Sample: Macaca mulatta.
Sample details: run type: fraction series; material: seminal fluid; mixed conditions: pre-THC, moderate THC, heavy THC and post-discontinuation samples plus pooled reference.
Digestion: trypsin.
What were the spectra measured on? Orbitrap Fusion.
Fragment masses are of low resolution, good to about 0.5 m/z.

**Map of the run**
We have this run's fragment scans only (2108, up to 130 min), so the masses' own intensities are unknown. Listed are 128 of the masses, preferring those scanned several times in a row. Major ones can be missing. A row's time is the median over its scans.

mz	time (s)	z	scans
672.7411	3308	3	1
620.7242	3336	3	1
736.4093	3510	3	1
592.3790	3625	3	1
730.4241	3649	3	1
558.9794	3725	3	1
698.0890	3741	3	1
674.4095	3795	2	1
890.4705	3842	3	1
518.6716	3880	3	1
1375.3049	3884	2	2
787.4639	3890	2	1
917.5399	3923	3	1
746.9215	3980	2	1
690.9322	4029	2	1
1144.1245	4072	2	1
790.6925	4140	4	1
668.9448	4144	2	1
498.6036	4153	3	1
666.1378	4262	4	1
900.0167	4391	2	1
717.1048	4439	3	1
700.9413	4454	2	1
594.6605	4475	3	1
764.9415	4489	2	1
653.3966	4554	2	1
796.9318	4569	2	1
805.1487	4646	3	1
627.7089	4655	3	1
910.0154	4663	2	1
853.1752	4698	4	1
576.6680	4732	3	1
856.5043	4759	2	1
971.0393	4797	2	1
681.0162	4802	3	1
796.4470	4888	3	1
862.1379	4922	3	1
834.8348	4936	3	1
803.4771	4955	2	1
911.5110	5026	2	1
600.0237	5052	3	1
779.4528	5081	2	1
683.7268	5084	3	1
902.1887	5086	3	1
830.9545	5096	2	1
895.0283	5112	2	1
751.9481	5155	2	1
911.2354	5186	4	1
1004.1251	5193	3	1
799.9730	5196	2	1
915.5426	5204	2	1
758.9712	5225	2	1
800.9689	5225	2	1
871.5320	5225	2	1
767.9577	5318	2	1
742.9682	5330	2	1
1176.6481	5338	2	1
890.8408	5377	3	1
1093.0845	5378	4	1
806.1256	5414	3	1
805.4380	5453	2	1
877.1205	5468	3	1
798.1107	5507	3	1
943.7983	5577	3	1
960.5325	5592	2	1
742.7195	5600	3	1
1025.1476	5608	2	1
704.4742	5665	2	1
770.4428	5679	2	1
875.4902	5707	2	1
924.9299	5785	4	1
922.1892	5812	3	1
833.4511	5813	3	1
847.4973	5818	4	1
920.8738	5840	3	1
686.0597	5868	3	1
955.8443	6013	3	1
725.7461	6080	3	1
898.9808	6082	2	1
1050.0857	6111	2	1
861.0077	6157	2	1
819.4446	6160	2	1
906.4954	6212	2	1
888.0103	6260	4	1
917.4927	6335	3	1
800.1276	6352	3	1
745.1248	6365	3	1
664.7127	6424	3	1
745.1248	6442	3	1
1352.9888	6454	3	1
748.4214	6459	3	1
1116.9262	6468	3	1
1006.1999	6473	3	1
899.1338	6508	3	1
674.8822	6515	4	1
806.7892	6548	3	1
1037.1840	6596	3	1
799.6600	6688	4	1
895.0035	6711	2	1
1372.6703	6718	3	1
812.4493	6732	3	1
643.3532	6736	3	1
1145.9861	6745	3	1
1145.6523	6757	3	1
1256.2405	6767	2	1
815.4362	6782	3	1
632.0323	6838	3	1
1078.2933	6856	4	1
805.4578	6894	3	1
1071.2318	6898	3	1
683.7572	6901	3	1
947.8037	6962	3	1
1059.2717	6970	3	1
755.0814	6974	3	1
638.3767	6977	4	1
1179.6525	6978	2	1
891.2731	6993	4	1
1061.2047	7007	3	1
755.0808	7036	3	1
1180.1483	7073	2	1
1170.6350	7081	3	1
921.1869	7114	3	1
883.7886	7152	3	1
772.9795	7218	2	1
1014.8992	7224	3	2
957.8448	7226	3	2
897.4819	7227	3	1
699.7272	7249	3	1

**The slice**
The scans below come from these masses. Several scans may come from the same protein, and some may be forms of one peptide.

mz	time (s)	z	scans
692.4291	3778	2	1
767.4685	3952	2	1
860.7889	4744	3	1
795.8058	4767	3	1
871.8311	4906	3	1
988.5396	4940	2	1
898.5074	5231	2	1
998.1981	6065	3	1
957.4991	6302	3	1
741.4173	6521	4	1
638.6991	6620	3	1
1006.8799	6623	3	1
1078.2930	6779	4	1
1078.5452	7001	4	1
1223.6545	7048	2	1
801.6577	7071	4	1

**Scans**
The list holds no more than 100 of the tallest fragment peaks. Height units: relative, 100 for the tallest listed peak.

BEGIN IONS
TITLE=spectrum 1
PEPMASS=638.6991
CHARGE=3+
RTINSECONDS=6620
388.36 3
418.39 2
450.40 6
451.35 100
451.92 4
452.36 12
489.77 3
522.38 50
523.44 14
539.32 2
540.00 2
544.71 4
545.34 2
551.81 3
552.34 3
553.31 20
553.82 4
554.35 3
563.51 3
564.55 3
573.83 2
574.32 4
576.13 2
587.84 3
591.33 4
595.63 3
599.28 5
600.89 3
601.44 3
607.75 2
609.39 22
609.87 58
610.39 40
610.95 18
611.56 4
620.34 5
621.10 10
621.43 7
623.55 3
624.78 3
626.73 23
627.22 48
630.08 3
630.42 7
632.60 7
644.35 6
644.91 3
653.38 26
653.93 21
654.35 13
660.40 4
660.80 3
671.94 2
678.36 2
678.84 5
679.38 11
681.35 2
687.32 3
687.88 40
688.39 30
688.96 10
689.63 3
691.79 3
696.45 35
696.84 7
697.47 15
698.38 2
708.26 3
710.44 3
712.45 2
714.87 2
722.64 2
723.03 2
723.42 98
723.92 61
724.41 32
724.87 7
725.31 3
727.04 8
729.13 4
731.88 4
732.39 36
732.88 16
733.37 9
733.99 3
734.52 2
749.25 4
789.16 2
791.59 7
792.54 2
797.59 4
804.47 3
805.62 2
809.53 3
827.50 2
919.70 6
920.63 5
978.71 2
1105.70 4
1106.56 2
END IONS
Candidate peptides:
- [TMTpro]-IGSLEDWLSSAK[TMTpro], 99%
Peak annotations:
- 451.35: y1
- 522.38: y2
- 609.39: y3
- 696.45: y4
- 809.53: y5
- 418.39: b1
- 804.47: b5
- 1105.70: b7
- 553.31: b7^2
- 609.87: b8^2
- 653.38: b9^2
- 732.39: b11^2
- 679.38: y4-NH3
- 687.88: b10-H2O^2
- 723.42: b11-H2O^2
- 523.44: y2 13C
- 1106.56: b7 13C

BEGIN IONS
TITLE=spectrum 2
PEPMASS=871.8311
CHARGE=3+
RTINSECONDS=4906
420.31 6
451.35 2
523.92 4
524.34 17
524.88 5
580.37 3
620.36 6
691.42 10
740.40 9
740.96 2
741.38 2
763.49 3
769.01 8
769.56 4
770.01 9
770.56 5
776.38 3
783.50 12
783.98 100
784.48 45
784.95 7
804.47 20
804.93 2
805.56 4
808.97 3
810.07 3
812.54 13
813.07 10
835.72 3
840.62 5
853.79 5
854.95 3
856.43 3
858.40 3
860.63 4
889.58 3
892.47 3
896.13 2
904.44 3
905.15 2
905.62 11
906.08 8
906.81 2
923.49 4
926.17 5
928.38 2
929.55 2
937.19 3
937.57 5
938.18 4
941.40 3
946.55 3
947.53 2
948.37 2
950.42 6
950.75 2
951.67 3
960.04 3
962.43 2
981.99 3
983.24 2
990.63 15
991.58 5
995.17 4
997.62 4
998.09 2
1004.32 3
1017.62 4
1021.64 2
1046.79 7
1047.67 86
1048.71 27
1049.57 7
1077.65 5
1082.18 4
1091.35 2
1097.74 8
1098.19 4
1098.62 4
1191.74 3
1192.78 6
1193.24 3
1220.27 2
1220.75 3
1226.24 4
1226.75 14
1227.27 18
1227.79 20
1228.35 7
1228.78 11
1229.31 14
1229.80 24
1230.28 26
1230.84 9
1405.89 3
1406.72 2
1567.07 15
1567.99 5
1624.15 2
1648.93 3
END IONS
Candidate peptides:
- [TMTpro]-DTVAIWSGK[TMTpro]PPLC[Carbamidomethyl]EK[TMTpro], 99%
Peak annotations:
- 451.35: y1
- 580.37: y2
- 740.40: y3
- 1047.67: y6
- 524.34: y6^2
- 769.01: y8^2
- 812.54: y9^2
- 905.62: y10^2
- 997.62: y12^2
- 1097.74: y14^2
- 420.31: b1
- 620.36: b3
- 691.42: b4
- 804.47: b5
- 990.63: b6
- 1077.65: b7
- 1567.07: b9
- 783.98: b9^2
- 937.57: b12^2
- 1017.62: b13^2
- 1082.18: b14^2
- 991.58: b6 13C
- 1048.71: y6 13C
- 1567.99: b9 13C

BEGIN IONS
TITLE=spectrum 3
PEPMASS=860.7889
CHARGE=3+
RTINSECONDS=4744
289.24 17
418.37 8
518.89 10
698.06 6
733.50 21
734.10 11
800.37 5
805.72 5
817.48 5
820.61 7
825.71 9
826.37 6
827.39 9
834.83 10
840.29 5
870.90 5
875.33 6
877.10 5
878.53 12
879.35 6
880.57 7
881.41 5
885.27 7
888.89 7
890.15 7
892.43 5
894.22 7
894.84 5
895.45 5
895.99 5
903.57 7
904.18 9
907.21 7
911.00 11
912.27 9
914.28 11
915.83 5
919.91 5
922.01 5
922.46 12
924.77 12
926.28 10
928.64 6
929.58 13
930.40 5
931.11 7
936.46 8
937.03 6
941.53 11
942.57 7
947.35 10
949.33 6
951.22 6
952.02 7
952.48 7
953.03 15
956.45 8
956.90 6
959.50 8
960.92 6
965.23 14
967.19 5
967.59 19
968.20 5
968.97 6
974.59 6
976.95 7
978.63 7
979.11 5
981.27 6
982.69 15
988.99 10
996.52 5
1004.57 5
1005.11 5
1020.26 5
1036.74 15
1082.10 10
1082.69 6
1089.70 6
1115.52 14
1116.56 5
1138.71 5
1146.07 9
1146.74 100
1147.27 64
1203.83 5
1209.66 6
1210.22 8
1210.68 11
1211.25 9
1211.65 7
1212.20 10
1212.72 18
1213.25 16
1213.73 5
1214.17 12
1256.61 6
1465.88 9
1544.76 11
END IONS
Candidate peptides:
- [TMTpro]-ISVK[TMTpro]PTC[Carbamidomethyl]APGWQGWN[Deamidated]NR, 90%
Peak annotations:
- 289.24: y2
- 1115.52: y9
- 1544.76: y13
- 988.99: y14^2
- 1082.10: y16^2
- 418.37: b1
- 1036.74: b4
- 518.89: b4^2
- 1465.88: b8
- 733.50: b8^2
- 903.57: b11^2
- 967.59: b12^2
- 1146.74: b15^2
- 1203.83: b16^2
- 1116.56: y9 13C

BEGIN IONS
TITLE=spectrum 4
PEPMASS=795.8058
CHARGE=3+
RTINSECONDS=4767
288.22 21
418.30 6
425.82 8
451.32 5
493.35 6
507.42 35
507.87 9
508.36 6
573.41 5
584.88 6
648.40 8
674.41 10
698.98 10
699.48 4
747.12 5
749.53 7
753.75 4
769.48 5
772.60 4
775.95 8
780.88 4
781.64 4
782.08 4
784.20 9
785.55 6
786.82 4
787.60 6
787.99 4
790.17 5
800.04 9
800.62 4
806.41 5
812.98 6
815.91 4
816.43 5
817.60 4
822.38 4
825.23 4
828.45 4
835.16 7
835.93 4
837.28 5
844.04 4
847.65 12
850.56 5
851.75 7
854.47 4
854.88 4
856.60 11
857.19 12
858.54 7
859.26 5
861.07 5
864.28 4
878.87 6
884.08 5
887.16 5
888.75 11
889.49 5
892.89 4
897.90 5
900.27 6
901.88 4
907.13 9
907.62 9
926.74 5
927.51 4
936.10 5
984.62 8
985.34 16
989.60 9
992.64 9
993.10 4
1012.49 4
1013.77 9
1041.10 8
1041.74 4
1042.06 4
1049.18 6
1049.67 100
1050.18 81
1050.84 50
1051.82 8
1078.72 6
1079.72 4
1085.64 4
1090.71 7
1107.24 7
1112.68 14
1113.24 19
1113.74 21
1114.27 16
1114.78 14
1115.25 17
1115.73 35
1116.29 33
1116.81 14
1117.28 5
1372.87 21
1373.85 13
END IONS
Candidate peptides:
- [TMTpro]-IK[TMTpro]YPGQTTTLTGLDIR, 99%
Peak annotations:
- 288.22: y2
- 573.41: y5
- 674.41: y6
- 787.60: y7
- 989.60: y9
- 1090.71: y10
- 1372.87: y13
- 984.62: y15^2
- 418.30: b1
- 850.56: b2
- 1013.77: b3
- 507.42: b3^2
- 648.40: b6^2
- 698.98: b7^2
- 749.53: b8^2
- 800.04: b9^2
- 856.60: b10^2
- 907.13: b11^2
- 1049.67: b14^2
- 769.48: y7-H2O
- 847.65: b10-H2O^2
- 1373.85: y13 13C

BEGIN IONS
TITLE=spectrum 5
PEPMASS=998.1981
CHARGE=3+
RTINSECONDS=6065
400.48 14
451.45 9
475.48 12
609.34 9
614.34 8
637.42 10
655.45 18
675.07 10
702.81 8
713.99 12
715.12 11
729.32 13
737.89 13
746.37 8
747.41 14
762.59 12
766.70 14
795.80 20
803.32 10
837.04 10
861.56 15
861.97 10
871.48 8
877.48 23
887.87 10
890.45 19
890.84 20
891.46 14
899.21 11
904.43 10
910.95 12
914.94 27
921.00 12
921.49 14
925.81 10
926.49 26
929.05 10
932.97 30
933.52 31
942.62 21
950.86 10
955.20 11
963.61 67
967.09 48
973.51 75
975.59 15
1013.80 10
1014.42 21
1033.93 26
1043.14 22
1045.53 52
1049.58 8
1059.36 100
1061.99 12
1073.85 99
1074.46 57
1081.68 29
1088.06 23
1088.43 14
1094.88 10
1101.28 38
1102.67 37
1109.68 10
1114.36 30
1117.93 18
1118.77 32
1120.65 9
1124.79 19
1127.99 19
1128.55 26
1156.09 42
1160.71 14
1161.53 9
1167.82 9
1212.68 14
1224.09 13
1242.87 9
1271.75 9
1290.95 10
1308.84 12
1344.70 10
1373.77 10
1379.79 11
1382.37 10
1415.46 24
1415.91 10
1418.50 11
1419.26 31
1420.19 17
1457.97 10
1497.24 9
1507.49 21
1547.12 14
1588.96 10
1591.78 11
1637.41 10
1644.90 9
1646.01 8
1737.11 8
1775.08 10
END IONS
Candidate peptides:
- [TMTpro]-AVATVGPISVAMDAGHSSFQFYK[TMTpro] with an M+1 precursor, 35%
- [TMTpro]-AVATVGPISVAMDAGHSSFQ[Deamidated]FYK[TMTpro], 30%
Peak annotations under the best match:
- 451.45: y1
- 614.34: y2
- 795.80: y11^2
- 861.56: y12^2
- 1224.09: y20^2
- 1308.84: y22^2
- 475.48: b2
- 746.37: b5
- 803.32: b6
- 1013.80: b8
- 1644.90: b15
- 871.48: y4-H2O
- 1646.01: b15 13C

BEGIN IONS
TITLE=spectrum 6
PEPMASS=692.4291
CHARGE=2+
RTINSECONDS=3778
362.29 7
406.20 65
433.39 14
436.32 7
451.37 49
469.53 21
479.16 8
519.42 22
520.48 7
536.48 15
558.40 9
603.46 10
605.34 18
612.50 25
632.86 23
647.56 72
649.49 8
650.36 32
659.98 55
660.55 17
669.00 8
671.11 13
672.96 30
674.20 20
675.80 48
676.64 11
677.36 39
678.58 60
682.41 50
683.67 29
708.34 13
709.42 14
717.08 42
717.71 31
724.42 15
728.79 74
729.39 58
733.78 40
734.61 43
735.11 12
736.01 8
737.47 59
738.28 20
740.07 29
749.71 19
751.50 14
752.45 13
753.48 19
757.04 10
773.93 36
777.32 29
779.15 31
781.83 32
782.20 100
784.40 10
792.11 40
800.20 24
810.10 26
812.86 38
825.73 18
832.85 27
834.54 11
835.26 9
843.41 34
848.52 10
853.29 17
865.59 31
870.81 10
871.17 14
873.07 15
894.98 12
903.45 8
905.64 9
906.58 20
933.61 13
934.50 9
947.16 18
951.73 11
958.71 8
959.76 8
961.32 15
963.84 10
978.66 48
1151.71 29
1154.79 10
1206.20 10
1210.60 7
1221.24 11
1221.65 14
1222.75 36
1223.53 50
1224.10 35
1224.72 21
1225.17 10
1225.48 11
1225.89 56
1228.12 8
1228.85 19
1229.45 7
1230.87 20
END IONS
Candidate peptides:
- [TMTpro]-TIMSPVK[TMTpro], 98%
Peak annotations:
- 451.37: y1
- 647.56: y3
- 734.61: y4
- 865.59: y5
- 978.66: y6
- 406.20: b1
- 519.42: b2
- 650.36: b3
- 737.47: b4
- 834.54: b5
- 933.61: b6
- 848.52: y5-NH3
- 433.39: y1-H2O or y5^2
- 683.67: precursor-H2O^2
- 520.48: b2 13C
- 738.28: b4 13C
- 934.50: b6 13C

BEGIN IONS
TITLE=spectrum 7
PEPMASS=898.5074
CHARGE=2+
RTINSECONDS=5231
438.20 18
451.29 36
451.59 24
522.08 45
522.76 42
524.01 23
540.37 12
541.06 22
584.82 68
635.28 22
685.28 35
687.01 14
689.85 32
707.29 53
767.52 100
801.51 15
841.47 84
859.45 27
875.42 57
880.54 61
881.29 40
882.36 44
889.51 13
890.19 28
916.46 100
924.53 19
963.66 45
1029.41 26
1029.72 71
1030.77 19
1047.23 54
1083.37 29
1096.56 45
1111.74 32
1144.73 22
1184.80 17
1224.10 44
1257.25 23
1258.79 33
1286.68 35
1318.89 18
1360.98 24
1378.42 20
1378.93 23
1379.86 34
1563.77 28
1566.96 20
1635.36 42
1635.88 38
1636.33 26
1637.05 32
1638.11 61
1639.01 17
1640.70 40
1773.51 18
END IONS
Candidate peptides:
- [TMTpro]-LFSDLGSSYAK[TMTpro], 99%
Peak annotations:
- 451.29: y1
- 522.08: y2
- 685.28: y3
- 859.45: y5
- 916.46: y6
- 1029.72: y7
- 1144.73: y8
- 1378.93: y10
- 689.85: y10^2
- 767.52: b4
- 880.54: b5
- 1111.74: b8
- 889.51: precursor-H2O^2
- 1030.77: y7 13C

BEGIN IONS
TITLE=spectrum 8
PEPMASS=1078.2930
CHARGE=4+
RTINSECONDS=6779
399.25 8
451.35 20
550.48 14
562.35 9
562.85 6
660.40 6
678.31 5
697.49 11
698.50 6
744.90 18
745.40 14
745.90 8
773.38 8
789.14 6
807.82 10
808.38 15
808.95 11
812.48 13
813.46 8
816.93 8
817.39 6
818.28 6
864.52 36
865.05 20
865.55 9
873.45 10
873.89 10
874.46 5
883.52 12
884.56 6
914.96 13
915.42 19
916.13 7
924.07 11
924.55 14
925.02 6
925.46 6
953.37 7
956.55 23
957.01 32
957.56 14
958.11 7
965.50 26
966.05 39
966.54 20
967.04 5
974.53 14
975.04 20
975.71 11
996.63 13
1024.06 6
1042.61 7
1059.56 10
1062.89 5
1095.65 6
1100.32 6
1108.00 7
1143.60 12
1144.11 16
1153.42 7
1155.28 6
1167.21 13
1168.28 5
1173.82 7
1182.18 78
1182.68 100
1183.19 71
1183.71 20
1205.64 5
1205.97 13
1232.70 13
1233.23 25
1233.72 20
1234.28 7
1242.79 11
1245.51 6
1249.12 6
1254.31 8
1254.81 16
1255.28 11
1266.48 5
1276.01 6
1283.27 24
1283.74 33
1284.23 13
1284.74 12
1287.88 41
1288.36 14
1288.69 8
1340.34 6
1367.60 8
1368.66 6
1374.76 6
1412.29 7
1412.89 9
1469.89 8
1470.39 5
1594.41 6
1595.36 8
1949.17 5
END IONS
Candidate peptides:
- [TMTpro]-NLQHYYSYDGSLTTPPC[Carbamidomethyl]TENVHWFVLADFVK[TMTpro], 99%
Peak annotations:
- 451.35: y1
- 550.48: y2
- 697.49: y3
- 812.48: y4
- 883.52: y5
- 996.63: y6
- 1095.65: y7
- 1242.79: y8
- 1182.18: y17^2
- 1232.70: y18^2
- 1283.27: y19^2
- 1594.41: y25^2
- 660.40: b3
- 399.25: b4^2
- 562.35: b6^2
- 744.90: b9^2
- 773.38: b10^2
- 816.93: b11^2
- 873.45: b12^2
- 924.07: b13^2
- 974.53: b14^2
- 1266.48: b19^2
- 1167.21: b27^3
- 864.52: b12-H2O^2
- 698.50: y3 13C
- 813.46: y4 13C
- 884.56: y5 13C

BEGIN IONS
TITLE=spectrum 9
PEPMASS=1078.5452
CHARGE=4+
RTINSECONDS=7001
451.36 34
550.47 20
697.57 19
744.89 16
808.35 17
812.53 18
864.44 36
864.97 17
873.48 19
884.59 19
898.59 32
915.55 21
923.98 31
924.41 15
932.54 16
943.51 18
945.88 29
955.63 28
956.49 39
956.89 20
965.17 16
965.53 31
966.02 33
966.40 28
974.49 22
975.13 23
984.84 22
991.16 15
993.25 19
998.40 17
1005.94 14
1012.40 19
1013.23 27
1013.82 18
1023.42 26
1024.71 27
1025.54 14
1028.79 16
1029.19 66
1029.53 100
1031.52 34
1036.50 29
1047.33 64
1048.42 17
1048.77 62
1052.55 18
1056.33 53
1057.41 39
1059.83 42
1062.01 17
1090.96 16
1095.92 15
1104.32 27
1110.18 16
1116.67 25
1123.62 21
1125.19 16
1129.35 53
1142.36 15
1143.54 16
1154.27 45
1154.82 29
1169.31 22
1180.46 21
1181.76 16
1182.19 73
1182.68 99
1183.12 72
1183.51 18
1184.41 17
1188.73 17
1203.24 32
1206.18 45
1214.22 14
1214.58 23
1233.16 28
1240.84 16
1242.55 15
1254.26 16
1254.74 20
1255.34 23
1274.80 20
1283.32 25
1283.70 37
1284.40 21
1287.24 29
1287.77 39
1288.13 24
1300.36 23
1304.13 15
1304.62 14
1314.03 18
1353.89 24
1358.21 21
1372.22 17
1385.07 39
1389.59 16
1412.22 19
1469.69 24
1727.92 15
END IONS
Compared with scan 8, this peptide measures about 1.01 Da heavier. Shared peaks include scan 8's b13^2, y1, y2, y3, y4, y8, y18^2 and y19^2.
Candidate peptides:
- [TMTpro]-NLQHYYSYDGSLTTPPC[Carbamidomethyl]TEN[Deamidated]VHWFVLADFVK[TMTpro], 55%
- [TMTpro]-NLQHYYSYDGSLTTPPC[Carbamidomethyl]TENVHWFVLADFVK[TMTpro] with an M+1 precursor, 35%
Peak annotations under the best match:
- 451.36: y1
- 550.47: y2
- 697.57: y3
- 812.53: y4
- 1242.55: y8
- 1182.68: y17^2
- 1233.16: y18^2
- 1283.70: y19^2
- 1412.22: y22^2
- 1469.69: y23^2
- 1123.62: b6
- 744.89: b9^2
- 873.48: b12^2
- 923.98: b13^2
- 1287.77: b30^3
- 943.51: b5-NH3
- 1727.92: b12-H2O

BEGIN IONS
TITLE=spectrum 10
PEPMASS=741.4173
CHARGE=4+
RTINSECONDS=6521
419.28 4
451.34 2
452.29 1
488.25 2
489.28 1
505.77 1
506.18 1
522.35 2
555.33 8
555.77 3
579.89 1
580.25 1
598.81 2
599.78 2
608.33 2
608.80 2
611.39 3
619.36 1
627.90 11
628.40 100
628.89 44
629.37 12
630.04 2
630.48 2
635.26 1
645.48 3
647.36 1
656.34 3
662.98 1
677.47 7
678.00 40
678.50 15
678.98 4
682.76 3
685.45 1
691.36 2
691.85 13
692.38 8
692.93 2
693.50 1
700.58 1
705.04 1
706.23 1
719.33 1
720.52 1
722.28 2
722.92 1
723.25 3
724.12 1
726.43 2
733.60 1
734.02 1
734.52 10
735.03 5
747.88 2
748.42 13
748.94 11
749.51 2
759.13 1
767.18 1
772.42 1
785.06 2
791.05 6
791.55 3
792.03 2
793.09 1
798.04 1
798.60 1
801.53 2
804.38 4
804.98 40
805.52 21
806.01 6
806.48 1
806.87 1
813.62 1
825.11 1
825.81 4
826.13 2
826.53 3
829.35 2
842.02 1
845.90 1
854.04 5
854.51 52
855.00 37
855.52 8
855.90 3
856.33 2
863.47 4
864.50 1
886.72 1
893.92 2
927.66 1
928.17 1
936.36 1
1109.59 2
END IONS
Candidate peptides:
- [TMTpro]-C[Carbamidomethyl]LVGEFVSDALLVPDK[TMTpro]C[Carbamidomethyl]K[TMTpro], 99%
Peak annotations:
- 611.39: y2
- 628.40: y5^2
- 678.00: y6^2
- 791.05: y8^2
- 826.53: y9^2
- 677.47: b3
- 734.52: b4
- 863.47: b5
- 555.33: b7^2
- 656.34: b9^2
- 691.85: b10^2
- 748.42: b11^2
- 804.98: b12^2
- 854.51: b13^2
- 864.50: b5 13C

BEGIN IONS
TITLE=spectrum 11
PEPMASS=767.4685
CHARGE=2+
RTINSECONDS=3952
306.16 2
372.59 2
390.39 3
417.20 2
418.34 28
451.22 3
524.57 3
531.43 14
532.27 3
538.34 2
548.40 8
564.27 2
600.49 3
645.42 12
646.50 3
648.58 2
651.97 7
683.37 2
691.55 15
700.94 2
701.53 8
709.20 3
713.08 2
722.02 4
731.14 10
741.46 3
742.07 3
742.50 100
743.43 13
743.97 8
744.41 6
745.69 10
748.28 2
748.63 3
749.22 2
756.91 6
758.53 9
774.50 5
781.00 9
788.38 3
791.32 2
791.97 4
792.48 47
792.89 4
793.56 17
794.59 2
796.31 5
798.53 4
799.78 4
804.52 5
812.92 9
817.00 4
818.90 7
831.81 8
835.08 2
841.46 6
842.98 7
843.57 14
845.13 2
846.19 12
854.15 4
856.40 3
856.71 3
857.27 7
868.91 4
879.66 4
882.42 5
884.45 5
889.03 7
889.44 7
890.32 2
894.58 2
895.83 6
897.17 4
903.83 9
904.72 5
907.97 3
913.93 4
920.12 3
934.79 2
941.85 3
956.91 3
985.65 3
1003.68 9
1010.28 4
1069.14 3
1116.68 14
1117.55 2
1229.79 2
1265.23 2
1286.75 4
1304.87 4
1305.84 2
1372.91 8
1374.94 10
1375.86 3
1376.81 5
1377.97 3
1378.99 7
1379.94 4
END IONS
Candidate peptides:
- [TMTpro]-ILC[Carbamidomethyl]TPPPK[TMTpro], 99%
Peak annotations:
- 548.40: y2
- 645.42: y3
- 742.50: y4
- 843.57: y5
- 1003.68: y6
- 1116.68: y7
- 418.34: b1
- 531.43: b2
- 691.55: b3
- 792.48: b4
- 985.65: y6-H2O
- 774.50: b4-H2O
- 390.39: a1
- 758.53: precursor-H2O^2
- 532.27: b2 13C
- 646.50: y3 13C
- 743.43: y4 13C
- 1117.55: y7 13C

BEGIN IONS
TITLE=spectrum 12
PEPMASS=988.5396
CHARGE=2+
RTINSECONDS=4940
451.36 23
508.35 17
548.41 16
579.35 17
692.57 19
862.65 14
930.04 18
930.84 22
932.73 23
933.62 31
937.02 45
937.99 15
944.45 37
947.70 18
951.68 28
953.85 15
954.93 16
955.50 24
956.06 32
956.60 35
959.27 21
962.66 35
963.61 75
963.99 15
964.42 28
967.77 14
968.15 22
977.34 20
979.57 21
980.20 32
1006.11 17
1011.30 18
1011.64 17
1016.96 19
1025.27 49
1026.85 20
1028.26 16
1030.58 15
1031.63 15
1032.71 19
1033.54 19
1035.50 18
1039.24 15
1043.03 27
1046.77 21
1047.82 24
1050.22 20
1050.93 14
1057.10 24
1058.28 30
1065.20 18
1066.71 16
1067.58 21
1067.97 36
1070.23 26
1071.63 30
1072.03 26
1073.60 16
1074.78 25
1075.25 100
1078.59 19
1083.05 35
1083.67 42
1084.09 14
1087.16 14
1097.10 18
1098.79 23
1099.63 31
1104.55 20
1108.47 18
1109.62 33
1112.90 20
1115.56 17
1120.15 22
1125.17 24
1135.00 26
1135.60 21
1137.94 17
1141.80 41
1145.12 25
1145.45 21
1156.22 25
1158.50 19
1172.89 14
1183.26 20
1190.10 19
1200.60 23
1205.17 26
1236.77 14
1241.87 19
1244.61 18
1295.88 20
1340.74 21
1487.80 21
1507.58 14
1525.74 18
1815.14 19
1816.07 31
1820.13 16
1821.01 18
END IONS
Candidate peptides:
- [TMTpro]-ALFTSGWNNTEK[TMTpro], 90%
Peak annotations:
- 451.36: y1
- 548.41: y6^2
- 1340.74: y9
- 1487.80: y10
- 1067.58: b7
- 1525.74: b11
- 1078.59: y6-NH3
- 1135.60: y7-NH3
- 979.57: precursor-H2O^2

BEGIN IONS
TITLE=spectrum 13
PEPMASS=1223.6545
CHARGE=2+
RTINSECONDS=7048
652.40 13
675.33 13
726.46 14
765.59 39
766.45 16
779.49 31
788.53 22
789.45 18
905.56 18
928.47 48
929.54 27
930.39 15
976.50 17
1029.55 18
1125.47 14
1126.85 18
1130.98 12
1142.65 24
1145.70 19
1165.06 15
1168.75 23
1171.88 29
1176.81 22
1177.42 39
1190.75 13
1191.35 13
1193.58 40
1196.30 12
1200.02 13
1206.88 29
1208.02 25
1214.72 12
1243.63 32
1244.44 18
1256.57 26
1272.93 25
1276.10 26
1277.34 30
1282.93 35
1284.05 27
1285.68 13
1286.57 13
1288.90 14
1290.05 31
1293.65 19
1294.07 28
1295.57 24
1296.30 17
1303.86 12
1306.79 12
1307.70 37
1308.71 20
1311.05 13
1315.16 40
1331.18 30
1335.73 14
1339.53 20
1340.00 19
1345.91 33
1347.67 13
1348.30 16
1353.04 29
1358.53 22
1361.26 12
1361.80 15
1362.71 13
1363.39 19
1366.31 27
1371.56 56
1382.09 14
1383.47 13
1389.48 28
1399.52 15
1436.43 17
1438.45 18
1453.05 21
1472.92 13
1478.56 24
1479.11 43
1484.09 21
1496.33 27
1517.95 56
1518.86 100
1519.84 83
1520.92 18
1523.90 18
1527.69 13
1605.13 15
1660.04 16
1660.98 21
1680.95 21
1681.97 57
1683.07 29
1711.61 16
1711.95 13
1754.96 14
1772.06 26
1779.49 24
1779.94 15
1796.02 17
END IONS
Candidate peptides: no confident match

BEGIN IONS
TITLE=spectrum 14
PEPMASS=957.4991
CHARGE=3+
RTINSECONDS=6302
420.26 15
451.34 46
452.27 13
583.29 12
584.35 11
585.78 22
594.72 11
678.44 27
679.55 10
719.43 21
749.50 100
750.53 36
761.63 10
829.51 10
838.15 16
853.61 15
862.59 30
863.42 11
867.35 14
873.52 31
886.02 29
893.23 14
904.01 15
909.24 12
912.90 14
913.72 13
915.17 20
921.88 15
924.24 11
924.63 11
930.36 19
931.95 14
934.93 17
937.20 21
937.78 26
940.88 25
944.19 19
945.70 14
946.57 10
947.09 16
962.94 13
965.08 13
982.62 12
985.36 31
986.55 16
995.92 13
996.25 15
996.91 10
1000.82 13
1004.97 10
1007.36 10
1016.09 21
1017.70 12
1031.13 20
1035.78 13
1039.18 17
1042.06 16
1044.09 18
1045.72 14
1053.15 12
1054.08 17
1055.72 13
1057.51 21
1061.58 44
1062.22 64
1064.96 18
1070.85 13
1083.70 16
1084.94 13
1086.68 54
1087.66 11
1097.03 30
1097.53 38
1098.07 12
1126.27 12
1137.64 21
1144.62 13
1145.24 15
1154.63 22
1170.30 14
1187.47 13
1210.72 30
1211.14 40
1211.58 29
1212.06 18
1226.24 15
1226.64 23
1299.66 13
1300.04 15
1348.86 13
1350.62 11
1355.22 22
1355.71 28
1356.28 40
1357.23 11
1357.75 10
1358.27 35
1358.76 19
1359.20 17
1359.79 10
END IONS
Candidate peptides:
- [TMTpro]-DYPENTYYSSFISHLANIK[TMTpro], 99%
Peak annotations:
- 451.34: y1
- 678.44: y3
- 749.50: y4
- 862.59: y5
- 1086.68: y7
- 924.24: y13^2
- 1144.62: y17^2
- 1226.24: y18^2
- 420.26: b1
- 583.29: b2
- 1350.62: b8
- 719.43: b9^2
- 893.23: b12^2
- 1004.97: b14^2
- 1061.58: b15^2
- 1097.03: b16^2
- 1210.72: b18^2
- 982.62: y6-NH3
- 452.27: y1 13C
- 679.55: y3 13C
- 750.53: y4 13C
- 863.42: y5 13C
- 1087.66: y7 13C

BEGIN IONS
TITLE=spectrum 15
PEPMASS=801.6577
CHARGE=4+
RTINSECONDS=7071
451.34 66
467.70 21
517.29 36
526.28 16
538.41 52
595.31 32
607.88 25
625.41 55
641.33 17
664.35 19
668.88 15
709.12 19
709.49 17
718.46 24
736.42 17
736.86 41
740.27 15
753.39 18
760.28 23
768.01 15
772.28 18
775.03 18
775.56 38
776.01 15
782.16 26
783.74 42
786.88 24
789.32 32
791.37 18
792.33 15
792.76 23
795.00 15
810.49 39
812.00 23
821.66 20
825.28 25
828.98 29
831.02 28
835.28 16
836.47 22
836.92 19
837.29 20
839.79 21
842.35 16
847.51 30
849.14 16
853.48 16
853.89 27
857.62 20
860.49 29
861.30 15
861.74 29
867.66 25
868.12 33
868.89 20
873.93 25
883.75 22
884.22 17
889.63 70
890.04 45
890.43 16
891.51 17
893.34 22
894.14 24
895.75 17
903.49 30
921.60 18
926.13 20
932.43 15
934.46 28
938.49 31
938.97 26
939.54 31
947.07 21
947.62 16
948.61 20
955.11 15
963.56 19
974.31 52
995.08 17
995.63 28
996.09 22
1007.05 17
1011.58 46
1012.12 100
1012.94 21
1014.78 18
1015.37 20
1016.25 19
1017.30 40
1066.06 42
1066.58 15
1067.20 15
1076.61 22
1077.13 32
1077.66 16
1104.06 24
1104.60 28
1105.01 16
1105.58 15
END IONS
Candidate peptides:
- [TMTpro]-MTAADGTVYIAQQMHFHWGGASSK[TMTpro] with an M+1 precursor, 95%
Peak annotations:
- 451.34: y1
- 538.41: y2
- 625.41: y3
- 753.39: y5
- 810.49: y6
- 938.49: y14^2
- 995.08: y15^2
- 1076.61: y16^2
- 1104.06: b17^2

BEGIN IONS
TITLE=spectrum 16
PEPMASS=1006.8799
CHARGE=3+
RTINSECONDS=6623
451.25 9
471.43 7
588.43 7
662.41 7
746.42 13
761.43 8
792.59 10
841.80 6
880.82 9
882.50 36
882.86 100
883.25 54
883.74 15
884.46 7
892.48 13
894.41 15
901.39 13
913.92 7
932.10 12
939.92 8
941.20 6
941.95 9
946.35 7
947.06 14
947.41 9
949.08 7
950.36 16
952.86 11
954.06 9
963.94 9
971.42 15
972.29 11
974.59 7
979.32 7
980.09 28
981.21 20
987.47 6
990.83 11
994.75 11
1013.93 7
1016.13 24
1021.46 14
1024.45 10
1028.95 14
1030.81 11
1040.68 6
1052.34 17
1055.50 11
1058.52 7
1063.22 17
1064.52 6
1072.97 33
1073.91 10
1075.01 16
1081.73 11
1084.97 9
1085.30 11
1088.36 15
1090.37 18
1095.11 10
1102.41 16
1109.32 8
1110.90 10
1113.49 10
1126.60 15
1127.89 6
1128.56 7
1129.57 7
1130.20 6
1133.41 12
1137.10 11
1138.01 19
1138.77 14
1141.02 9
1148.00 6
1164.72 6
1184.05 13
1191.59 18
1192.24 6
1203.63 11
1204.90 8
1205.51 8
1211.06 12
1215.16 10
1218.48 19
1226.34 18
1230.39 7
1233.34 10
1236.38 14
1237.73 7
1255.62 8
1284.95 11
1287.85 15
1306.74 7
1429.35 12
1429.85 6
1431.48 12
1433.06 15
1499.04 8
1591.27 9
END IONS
Candidate peptides:
- [TMTpro]-AVATVGPISVAIDAGHESFMFYK[TMTpro], 90%
Peak annotations:
- 451.25: y1
- 761.43: y3
- 892.48: y4
- 1126.60: y6
- 1255.62: y7
- 1137.10: y18^2
- 746.42: b5
- 1499.04: b13
- 882.86: b16^2
- 947.06: b17^2
- 990.83: b18^2
- 1284.95: b22^2
- 1021.46: y5-H2O

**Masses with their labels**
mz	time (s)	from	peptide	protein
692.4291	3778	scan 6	[TMTpro]-TIMSPVK[TMTpro]	FAM3D
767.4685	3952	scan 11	[TMTpro]-ILC[Carbamidomethyl]TPPPK[TMTpro]	Membrane cofactor protein (G7MEP5)
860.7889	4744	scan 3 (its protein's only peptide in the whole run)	[TMTpro]-ISVK[TMTpro]PTC[Carbamidomethyl]APGWQGWN[Deamidated]NR	CLSTN1 (rests on one peptide)
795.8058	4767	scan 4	[TMTpro]-IK[TMTpro]YPGQTTTLTGLDIR	CA6
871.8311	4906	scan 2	[TMTpro]-DTVAIWSGK[TMTpro]PPLC[Carbamidomethyl]EK[TMTpro]	Membrane cofactor protein (G7MEP5)
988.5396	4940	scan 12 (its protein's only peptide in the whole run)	[TMTpro]-ALFTSGWNNTEK[TMTpro]	KLHL10 (rests on one peptide)
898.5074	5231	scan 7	[TMTpro]-LFSDLGSSYAK[TMTpro]	FAM3D
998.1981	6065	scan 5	[TMTpro]-AVATVGPISVAMDAGHSSFQFYK[TMTpro] with an M+1 precursor (only a guess)	a variant or close relative of CTSL, if the peptide is right
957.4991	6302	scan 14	[TMTpro]-DYPENTYYSSFISHLANIK[TMTpro]	CA6
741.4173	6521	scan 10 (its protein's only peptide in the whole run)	[TMTpro]-C[Carbamidomethyl]LVGEFVSDALLVPDK[TMTpro]C[Carbamidomethyl]K[TMTpro]	Amyloid-beta A4 protein (A0A8J8XRV9) (rests on one peptide)
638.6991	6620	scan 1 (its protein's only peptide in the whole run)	[TMTpro]-IGSLEDWLSSAK[TMTpro]	ATP13A4 (rests on one peptide)
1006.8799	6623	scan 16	[TMTpro]-AVATVGPISVAIDAGHESFMFYK[TMTpro]	CTSL
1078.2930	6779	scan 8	[TMTpro]-NLQHYYSYDGSLTTPPC[Carbamidomethyl]TENVHWFVLADFVK[TMTpro]	CA6
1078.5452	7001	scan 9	[TMTpro]-NLQHYYSYDGSLTTPPC[Carbamidomethyl]TEN[Deamidated]VHWFVLADFVK[TMTpro] (uncertain)	CA6
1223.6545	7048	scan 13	unknown	-
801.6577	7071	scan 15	[TMTpro]-MTAADGTVYIAQQMHFHWGGASSK[TMTpro] with an M+1 precursor	CA6

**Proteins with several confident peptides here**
- Scans 2 and 11: 2 peptides of Membrane cofactor protein (EGK_01705, G7MEP5). These scans cover residues 145-167 of its 399 residues.
- Scans 4, 8, 9, 14 and 15: 4 peptides of Carbonic anhydrase (CA6, F7GGG0). These scans cover residues 101-124, 174-206 and 212-242 of its 336 residues.
- Scans 6 and 7: 2 peptides of FAM3 metabolism regulating signaling molecule D (FAM3D, A0A5F7ZB60). These scans cover residues 92-98 and 165-175 of its 228 residues.